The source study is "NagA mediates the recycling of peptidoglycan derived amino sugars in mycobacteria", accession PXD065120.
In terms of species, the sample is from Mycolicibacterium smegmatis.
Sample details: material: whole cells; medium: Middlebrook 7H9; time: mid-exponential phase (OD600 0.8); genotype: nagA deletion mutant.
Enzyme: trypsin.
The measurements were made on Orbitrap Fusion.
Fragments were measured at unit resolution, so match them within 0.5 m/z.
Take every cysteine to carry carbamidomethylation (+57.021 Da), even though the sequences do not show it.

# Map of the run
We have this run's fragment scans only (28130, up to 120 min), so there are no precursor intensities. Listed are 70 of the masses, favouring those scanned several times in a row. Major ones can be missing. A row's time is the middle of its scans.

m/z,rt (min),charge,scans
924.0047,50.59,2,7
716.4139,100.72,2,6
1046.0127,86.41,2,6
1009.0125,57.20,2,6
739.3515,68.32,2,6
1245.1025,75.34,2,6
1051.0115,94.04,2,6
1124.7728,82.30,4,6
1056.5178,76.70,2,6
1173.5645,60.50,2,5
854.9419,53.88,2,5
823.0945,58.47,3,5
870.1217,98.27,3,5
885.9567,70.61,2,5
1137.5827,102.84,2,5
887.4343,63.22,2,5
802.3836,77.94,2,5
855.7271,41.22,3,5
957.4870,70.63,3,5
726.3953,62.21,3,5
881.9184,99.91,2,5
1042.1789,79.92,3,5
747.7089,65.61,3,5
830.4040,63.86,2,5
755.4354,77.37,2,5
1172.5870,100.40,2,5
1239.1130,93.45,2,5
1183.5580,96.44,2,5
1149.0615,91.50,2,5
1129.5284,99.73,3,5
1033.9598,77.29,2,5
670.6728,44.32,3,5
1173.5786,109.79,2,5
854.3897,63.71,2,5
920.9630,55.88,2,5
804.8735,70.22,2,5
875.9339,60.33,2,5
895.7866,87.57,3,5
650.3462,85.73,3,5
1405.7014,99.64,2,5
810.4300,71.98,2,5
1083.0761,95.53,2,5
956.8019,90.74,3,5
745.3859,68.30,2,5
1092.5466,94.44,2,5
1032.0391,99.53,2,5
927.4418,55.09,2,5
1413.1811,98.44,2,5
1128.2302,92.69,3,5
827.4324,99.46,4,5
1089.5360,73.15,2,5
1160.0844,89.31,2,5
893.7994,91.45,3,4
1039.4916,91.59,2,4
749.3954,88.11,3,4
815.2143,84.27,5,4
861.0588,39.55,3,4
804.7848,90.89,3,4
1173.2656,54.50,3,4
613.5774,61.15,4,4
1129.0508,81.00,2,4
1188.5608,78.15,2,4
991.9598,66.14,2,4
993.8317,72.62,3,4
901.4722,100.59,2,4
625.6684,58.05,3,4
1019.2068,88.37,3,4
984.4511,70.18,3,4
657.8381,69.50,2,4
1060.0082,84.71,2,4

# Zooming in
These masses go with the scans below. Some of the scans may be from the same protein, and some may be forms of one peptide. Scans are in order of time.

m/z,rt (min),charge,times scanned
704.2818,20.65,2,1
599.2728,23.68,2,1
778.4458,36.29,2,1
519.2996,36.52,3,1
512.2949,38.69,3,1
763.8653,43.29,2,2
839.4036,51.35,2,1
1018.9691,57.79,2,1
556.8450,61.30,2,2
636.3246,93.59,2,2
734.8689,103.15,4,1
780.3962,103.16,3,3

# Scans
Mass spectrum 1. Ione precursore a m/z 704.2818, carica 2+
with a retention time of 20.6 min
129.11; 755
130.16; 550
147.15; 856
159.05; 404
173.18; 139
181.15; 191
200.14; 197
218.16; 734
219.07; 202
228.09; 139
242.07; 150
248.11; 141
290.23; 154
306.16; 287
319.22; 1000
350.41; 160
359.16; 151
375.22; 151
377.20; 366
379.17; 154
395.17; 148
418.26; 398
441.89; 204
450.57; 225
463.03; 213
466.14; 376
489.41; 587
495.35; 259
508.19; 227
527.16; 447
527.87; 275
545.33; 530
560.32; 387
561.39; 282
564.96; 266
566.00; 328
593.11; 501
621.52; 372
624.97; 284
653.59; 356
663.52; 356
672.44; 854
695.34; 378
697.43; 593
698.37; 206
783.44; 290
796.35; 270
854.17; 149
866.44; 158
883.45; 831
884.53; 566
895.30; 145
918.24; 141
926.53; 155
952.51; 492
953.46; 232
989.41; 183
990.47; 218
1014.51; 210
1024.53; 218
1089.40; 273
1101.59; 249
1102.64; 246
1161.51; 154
Best match: SCAHGVCGSDAMR, probability 99%
Source protein: succinate dehydrogenase (sdhB, I7G4J1)
Marked peaks: 319.22: b_3 | 545.33: y_10^2+ | 952.51: y_9 | 695.34: precursor-H2O^2+ | 377.20: y_3 | 306.16: y_2 | 1089.40: y_10 | 796.35: y_7 | 495.35: b_5-H2O | 953.46: y_9 M+1 | 359.16: y_3-H2O | 895.30: y_8 | 248.11: b_2

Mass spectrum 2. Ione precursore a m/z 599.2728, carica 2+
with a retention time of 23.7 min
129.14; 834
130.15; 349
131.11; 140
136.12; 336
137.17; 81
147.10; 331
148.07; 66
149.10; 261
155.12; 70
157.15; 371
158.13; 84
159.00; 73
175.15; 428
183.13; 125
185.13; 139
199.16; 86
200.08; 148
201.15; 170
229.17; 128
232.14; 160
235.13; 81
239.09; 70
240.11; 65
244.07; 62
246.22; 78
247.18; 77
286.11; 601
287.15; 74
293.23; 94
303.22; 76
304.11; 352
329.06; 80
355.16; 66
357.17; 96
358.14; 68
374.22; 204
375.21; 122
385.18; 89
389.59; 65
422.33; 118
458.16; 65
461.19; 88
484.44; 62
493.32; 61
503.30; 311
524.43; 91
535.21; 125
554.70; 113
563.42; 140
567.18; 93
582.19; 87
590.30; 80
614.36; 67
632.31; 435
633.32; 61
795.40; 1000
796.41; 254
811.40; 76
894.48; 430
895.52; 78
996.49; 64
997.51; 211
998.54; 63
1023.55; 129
Best match: SSEVYEEAQR, probability 99%
Source protein: L-cysteine desulfhydrase Cds1 (cds1, A0R5I5)
Marked peaks: 795.40: y_6 | 286.11: b_3-H2O | 632.31: y_5 | 894.48: y_7 | 175.15: y_1 or b_2 | 157.15: y_1-H2O or b_2-H2O | 304.11: b_3 | 136.12: immonium Y | 147.10: a_2 | 503.30: y_4 | 796.41: y_6 M+1 | 374.22: y_3 | 1023.55: y_8 | 357.17: y_3-NH3 | 385.18: b_4-H2O | 590.30: precursor-H2O^2+ | 303.22: y_2 | 614.36: y_5-H2O | 633.32: y_5 M+1

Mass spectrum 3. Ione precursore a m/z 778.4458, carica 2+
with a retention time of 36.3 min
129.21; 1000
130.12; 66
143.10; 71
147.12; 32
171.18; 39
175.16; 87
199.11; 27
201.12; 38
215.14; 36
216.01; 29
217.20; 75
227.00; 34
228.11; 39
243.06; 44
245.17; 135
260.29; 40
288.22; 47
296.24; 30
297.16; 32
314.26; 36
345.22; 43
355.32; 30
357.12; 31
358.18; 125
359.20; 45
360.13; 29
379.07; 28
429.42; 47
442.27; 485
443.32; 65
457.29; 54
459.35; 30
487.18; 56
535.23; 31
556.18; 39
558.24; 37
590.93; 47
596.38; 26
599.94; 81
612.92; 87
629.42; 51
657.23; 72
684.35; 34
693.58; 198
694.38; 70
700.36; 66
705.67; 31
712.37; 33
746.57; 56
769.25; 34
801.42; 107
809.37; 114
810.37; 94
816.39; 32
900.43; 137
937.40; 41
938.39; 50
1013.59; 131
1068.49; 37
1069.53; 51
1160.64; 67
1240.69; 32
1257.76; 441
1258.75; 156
Best match: AVKPFLVTSGNPPTK, probability 99%
Source protein: succinate dehydrogenase (sdhB, I7G4J1)
Marked peaks: 129.21: y_1-H2O | 442.27: y_4 | 1257.76: y_12 | 693.58: y_13^2+ | 1258.75: y_12 M+1 | 900.43: y_9 | 1013.59: y_10 | 801.42: y_8 | 143.10: a_2 | 1160.64: y_11 | 700.36: y_7 | 443.32: y_4 M+1 | 629.42: y_12^2+ | 345.22: y_3 | 556.18: y_5 | 171.18: b_2 | 147.12: y_1 | 1240.69: y_12-NH3 | 596.38: y_6-NH3

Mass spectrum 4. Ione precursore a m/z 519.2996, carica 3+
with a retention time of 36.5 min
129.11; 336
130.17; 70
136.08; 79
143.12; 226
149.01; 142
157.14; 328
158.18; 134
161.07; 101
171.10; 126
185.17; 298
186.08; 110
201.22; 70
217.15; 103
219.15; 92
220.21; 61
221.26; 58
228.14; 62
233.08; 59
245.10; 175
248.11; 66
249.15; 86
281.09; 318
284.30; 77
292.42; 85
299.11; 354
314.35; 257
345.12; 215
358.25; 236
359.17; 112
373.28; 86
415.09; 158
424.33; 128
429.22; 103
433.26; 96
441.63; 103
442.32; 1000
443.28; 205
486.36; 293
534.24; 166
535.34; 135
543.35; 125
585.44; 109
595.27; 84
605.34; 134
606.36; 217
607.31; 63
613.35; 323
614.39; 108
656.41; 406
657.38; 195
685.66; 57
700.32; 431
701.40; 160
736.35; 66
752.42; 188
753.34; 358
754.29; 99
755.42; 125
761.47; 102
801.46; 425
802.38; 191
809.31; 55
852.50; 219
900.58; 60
Same neutral mass as scan 3, at another charge and at about the same time. Shared peaks include scan 3's b_2, y_3, y_4, y_7, y_8 and y_9.
Best match: AVKPFLVTSGNPPTK, probability 99%
Source protein: succinate dehydrogenase (sdhB, I7G4J1)
Marked peaks: 442.32: y_4 | 700.32: y_7 | 801.46: y_8 | 656.41: b_6 | 299.11: b_3 | 129.11: y_1-H2O | 613.35: y_6 | 281.09: b_3-H2O | 143.12: a_2 | 606.36: b_12^2+ | 345.12: y_3 | 443.28: y_4 M+1 | 657.38: b_6 M+1 | 802.38: y_8 M+1 | 701.40: y_7 M+1 | 424.33: y_4-H2O | 171.10: b_2 | 543.35: b_5 | 755.42: b_7 | 614.39: y_6 M+1 | 429.22: b_8^2+ | 595.27: y_6-H2O | 248.11: y_2 | 900.58: y_9

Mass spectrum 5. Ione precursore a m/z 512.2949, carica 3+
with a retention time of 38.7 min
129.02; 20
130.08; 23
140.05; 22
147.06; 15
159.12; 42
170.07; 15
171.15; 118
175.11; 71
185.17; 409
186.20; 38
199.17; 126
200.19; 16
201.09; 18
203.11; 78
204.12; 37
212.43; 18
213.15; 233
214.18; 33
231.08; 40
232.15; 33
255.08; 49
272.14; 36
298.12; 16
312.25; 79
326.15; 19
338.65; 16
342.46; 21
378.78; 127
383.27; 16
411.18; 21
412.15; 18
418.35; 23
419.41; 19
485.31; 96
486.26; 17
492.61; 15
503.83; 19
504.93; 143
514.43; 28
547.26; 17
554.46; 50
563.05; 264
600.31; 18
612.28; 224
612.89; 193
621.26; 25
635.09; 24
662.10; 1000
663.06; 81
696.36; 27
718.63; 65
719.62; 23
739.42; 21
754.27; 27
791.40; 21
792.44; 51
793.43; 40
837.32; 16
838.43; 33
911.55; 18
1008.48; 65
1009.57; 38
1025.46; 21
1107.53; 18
Best match: VIVVVPGDRDAAAPR, probability 99%
Source protein: Oxppcycle protein OpcA (opcA, I7G8F6)
Marked peaks: 662.10: y_13^2+ | 185.17: a_2 | 563.05: y_11^2+ | 213.15: b_2 | 612.28: y_12^2+ | 378.78: y_7^2+ | 485.31: y_5 | 312.25: b_3 | 175.11: y_1 | 718.63: y_14^2+ | 1008.48: y_10-NH3 | 255.08: y_2-NH3 | 1009.57: y_10-NH3 M+1 | 272.14: y_2 | 739.42: y_7-NH3 | 411.18: b_4 | 1025.46: y_10 | 486.26: y_5 M+1

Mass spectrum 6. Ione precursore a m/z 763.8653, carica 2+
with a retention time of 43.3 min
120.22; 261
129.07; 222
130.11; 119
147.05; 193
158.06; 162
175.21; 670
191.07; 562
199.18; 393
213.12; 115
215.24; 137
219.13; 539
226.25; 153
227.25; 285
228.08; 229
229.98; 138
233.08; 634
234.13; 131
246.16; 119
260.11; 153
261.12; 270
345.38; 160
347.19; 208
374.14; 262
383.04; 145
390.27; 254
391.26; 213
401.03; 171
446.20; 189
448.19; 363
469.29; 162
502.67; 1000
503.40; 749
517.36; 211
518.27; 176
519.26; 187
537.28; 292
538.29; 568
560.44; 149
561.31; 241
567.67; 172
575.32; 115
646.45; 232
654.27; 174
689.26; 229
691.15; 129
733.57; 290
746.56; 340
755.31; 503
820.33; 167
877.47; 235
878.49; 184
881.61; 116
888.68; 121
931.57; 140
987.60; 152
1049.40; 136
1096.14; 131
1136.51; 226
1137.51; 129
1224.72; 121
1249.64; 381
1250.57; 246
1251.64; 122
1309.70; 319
Best match: FIFDSRDEAAAER, probability 99%
Source protein: succinate dehydrogenase (sdhB, I7G4J1)
Marked peaks: 502.67: y_9^2+ | 175.21: y_1 | 233.08: a_2 | 755.31: precursor-H2O^2+ | 261.12: b_2 | 390.27: b_3-H2O | 646.45: y_6 | 517.36: y_5 | 446.20: y_4 | 158.06: y_1-NH3 | 987.60: y_9-NH3 | 560.44: y_10^2+ | 881.61: b_7

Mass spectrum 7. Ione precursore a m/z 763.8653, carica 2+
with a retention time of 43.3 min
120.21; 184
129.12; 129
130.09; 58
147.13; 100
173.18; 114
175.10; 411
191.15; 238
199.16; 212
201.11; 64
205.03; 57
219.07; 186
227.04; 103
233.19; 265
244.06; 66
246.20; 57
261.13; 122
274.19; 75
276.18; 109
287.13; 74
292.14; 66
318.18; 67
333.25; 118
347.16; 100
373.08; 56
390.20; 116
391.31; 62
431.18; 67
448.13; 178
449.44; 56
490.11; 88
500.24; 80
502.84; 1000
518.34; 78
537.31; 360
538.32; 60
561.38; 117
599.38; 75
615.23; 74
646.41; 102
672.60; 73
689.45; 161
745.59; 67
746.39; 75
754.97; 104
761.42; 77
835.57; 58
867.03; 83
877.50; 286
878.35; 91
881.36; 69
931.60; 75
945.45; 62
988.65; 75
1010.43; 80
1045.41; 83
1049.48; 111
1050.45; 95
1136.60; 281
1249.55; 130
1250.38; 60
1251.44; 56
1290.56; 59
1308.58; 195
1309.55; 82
Same precursor as scan 6 and at about the same time. Shared peaks include scan 6's b_2, b_7, y_1, y_6 and y_9^2+.
Best match: FIFDSRDEAAAER, probability 99%
Source protein: succinate dehydrogenase (sdhB, I7G4J1)
Marked peaks: 502.84: y_9^2+ | 175.10: y_1 | 233.19: a_2 | 1249.55: y_11-NH3 | 261.13: b_2 | 390.20: b_3-H2O | 754.97: precursor-H2O^2+ | 646.41: y_6 | 500.24: y_5-NH3 | 1010.43: b_8 | 761.42: y_7 | 287.13: y_2-NH3 | 881.36: b_7 | 1250.38: y_11-NH3 M+1

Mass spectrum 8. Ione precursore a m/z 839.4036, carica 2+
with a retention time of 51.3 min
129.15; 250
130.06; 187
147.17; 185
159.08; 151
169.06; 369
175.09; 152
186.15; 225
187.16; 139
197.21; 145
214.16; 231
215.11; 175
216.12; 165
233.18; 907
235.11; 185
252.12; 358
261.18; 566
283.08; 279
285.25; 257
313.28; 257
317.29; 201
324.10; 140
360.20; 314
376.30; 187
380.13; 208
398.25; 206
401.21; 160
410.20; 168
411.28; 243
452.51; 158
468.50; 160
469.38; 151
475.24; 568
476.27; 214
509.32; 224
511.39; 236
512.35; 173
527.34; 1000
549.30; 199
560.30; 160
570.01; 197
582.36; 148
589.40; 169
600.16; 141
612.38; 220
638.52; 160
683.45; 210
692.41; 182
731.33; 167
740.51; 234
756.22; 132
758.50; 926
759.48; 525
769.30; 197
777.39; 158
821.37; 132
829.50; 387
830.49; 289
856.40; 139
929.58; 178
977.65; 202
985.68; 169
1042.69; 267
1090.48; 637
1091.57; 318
Best match: M(ox)IVDLPDTSTNDVNK, probability 98%
Source protein: Oxppcycle protein OpcA (opcA, I7G8F6)
Marked peaks: 233.18: a_2 | 1090.48: y_10 | 475.24: y_4 or b_4 | 261.18: y_2 or b_2 | 1091.57: y_10 M+1 | 360.20: y_3 or b_3 | 129.15: y_1-H2O | 147.17: y_1 | 589.40: y_5 | 560.30: a_5 | 777.39: y_7

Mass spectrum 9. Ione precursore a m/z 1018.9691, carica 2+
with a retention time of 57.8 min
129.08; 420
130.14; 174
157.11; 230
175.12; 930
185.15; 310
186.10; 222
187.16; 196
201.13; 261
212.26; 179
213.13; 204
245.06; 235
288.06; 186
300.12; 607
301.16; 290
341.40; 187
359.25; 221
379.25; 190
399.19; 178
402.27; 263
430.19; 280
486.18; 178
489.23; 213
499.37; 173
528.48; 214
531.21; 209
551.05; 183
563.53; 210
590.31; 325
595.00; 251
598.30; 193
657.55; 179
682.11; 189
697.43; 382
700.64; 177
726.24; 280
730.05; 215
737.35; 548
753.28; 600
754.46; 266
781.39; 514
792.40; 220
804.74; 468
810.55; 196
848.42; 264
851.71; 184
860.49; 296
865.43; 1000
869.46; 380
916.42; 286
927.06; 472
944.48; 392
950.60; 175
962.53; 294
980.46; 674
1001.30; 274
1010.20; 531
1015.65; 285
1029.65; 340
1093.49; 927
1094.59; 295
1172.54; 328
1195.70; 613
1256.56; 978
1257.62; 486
Best match: LADETGGHYLDQFTNAER, probability 99%
Source protein: L-cysteine desulfhydrase Cds1 (cds1, A0R5I5)
Marked peaks: 865.43: y_7 | 1256.56: y_10 | 175.12: y_1 | 1093.49: y_9 | 980.46: y_8 | 300.12: b_3 | 737.35: y_6 | 1010.20: precursor-H2O^2+ | 781.39: b_8 | 1257.62: y_10 M+1 | 927.06: y_16^2+ | 804.74: y_14^2+ | 944.48: b_9 | 697.43: y_11^2+ | 869.46: y_15^2+ | 1172.54: b_11 | 590.31: y_5 | 185.15: b_2 | 1094.59: y_9 M+1 | 962.53: y_17^2+ or y_8-H2O | 916.42: a_9 | 848.42: y_7-NH3 | 157.11: a_2 or y_1-H2O | 489.23: y_4

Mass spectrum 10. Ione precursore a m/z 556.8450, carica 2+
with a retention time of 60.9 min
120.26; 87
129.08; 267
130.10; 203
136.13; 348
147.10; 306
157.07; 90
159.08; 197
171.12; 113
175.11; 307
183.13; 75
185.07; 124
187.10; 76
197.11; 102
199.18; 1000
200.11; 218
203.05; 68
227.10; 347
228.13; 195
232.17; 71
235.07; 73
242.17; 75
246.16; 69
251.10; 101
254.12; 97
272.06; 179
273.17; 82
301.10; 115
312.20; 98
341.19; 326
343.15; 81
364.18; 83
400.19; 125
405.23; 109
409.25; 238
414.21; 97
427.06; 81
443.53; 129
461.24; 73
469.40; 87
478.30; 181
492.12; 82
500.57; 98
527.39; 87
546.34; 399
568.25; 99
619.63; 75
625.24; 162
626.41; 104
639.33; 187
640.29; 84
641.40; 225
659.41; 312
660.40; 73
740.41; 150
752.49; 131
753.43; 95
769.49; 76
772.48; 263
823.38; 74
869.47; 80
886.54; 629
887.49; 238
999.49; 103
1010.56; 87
Best match: LLNLLHYVK, probability 99%
Source protein: succinate dehydrogenase (sdhB, I7G4J1)
Marked peaks: 199.18: a_2 | 886.54: y_7 | 546.34: y_4 | 136.13: immonium Y | 227.10: b_2 | 341.19: b_3 | 659.41: y_5 | 147.10: y_1 | 129.08: y_1-H2O | 772.48: y_6 | 409.25: y_3 | 887.49: y_7 M+1 | 999.49: y_8 | 500.57: y_8^2+ | 869.47: y_7-NH3 | 660.40: y_5 M+1 | 246.16: y_2

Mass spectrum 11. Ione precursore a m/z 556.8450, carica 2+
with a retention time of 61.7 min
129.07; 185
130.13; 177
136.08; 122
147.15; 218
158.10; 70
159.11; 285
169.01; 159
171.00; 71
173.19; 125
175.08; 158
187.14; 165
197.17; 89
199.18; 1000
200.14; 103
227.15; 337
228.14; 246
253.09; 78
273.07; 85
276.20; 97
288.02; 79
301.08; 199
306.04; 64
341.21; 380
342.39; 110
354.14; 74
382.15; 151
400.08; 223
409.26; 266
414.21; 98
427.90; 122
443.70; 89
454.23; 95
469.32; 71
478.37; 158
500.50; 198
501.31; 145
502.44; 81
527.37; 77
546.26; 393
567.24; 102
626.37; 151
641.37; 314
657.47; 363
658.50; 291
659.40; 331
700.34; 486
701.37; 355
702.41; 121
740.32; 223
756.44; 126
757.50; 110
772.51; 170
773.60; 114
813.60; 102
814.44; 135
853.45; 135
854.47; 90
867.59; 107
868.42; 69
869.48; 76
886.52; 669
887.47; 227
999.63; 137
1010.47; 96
Same precursor as scan 10. Shared peaks include that scan's y_1, y_3, y_4, y_5, y_6, y_7, y_8 and y_8^2+.
Best match: LLNLLHYVK, probability 99%
Source protein: succinate dehydrogenase (sdhB, I7G4J1)
Marked peaks: 199.18: a_2 | 886.52: y_7 | 546.26: y_4 | 341.21: b_3 | 227.15: b_2 | 659.40: y_5 | 409.26: y_3 | 887.47: y_7 M+1 | 147.15: y_1 | 500.50: y_8^2+ | 129.07: y_1-H2O | 772.51: y_6 | 999.63: y_8 | 136.08: immonium Y | 867.59: b_7 | 454.23: b_4 | 869.48: y_7-NH3 | 868.42: b_7 M+1

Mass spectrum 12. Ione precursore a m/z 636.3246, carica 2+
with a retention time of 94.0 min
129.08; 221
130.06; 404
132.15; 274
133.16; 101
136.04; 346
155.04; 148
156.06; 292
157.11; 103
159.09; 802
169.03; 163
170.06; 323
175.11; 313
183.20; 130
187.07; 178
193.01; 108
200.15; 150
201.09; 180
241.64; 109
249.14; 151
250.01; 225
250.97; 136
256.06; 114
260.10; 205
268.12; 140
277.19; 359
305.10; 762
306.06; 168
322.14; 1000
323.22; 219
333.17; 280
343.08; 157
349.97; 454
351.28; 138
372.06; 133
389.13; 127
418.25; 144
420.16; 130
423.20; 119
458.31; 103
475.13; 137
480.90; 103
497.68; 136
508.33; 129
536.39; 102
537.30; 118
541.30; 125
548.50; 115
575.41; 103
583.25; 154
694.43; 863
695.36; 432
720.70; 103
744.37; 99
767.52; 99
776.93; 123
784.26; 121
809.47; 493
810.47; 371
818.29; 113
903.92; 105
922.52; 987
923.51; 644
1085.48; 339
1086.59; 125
Best match: WYLDGTLTFR, probability 99%
Source protein: succinate dehydrogenase (sdhB, I7G4J1)
Marked peaks: 322.14: y_2 or a_2 | 922.52: y_8 | 694.43: y_6 | 923.51: y_8 M+1 | 809.47: y_7 | 695.36: y_6 M+1 | 136.04: immonium Y | 1085.48: y_9 | 175.11: y_1 | 1086.59: y_9 M+1 | 423.20: y_3 | 536.39: y_4

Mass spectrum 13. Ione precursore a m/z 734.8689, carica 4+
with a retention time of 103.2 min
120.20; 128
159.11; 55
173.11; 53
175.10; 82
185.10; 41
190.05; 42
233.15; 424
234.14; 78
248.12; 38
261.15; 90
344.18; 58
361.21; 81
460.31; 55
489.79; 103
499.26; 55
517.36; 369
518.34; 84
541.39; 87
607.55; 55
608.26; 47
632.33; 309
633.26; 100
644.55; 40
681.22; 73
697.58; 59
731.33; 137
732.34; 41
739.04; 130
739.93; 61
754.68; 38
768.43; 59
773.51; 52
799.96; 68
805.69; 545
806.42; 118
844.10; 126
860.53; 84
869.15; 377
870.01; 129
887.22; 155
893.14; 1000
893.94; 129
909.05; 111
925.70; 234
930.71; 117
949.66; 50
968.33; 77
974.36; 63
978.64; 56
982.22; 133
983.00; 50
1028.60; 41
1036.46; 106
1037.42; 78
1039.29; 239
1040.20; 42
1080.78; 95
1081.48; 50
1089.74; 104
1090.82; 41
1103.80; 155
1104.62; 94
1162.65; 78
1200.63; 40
Best match: FIFDSRDEAAAERLDILNEVDGVWR, probability 99%
Source protein: succinate dehydrogenase (sdhB, I7G4J1)
Marked peaks: 893.14: y_15^2+ | 805.69: y_21^3+ | 233.15: a_2 | 869.15: b_15^2+ | 517.36: y_4 | 632.33: y_5 | 1039.29: b_18^2+ | 925.70: b_16^2+ | 1103.80: b_19^2+ | 731.33: y_6 | 982.22: b_17^2+ | 120.20: immonium F | 844.10: y_22^3+ | 930.71: y_24^3+ | 633.26: y_5 M+1 | 261.15: b_2 | 541.39: b_9^2+ or b_14^3+ | 518.34: y_4 M+1 | 860.53: y_7 | 175.10: y_1 | 361.21: y_2 | 974.36: y_8 | 344.18: y_2-NH3 | 499.26: y_4-H2O | 460.31: y_3 | 159.11: immonium W | 1081.48: b_9 | 1028.60: y_18^2+ | 732.34: y_6 M+1 | 1200.63: y_10

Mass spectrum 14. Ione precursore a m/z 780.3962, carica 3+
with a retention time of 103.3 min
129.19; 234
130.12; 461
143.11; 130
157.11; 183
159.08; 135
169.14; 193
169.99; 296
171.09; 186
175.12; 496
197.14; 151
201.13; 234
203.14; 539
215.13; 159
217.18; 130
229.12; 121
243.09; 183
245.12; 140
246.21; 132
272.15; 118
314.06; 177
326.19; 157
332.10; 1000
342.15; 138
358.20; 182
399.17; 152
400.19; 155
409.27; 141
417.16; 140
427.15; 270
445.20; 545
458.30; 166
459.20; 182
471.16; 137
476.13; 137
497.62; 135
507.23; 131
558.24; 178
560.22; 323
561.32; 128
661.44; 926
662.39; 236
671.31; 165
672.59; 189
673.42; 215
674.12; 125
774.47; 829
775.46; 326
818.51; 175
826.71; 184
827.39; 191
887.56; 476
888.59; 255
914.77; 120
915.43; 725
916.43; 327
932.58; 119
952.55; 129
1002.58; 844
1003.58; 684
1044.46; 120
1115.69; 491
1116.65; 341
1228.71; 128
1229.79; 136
Best match: GLPVEKDLVVNMEPFFDAYR, probability 99%
Source protein: succinate dehydrogenase (sdhB, I7G4J1)
Marked peaks: 774.47: precursor-H2O^3+ | 915.43: y_7 | 175.12: y_1 | 916.43: y_7 M+1 | 157.11: y_1-H2O | 818.51: y_6 | 458.30: y_7^2+ | 671.31: y_5 | 409.27: y_3 | 507.23: y_4-NH3 | 143.11: a_2 | 1044.46: y_8

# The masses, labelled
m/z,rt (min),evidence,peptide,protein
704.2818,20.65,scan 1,SCAHGVCGSDAMR,sdhB
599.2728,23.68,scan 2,SSEVYEEAQR,cds1
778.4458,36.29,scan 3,AVKPFLVTSGNPPTK,sdhB
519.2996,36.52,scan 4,AVKPFLVTSGNPPTK,sdhB
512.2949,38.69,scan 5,VIVVVPGDRDAAAPR,opcA
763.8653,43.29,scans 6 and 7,FIFDSRDEAAAER,sdhB
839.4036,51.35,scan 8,M(ox)IVDLPDTSTNDVNK,opcA
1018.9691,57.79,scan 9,LADETGGHYLDQFTNAER,cds1
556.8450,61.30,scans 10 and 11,LLNLLHYVK,sdhB
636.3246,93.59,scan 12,WYLDGTLTFR,sdhB
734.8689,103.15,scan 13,FIFDSRDEAAAERLDILNEVDGVWR,sdhB
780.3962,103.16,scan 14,GLPVEKDLVVNMEPFFDAYR,sdhB

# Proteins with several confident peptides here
- Scans 1, 3, 4, 6, 7, 10, 11, 12, 13 and 14: 7 peptides of succinate dehydrogenase (sdhB, I7G4J1). These scans cover residues 56-74, 76-88, 122-156 and 205-229 of its 261 residues.
- Scans 2 and 9: 2 peptides of L-cysteine desulfhydrase Cds1 (cds1, A0R5I5). These scans cover residues 140-167 of its 365 residues.
- Scans 5 and 8: 2 peptides of Oxppcycle protein OpcA (opcA, I7G8F6). These scans cover residues 1-15 and 63-77 of its 303 residues.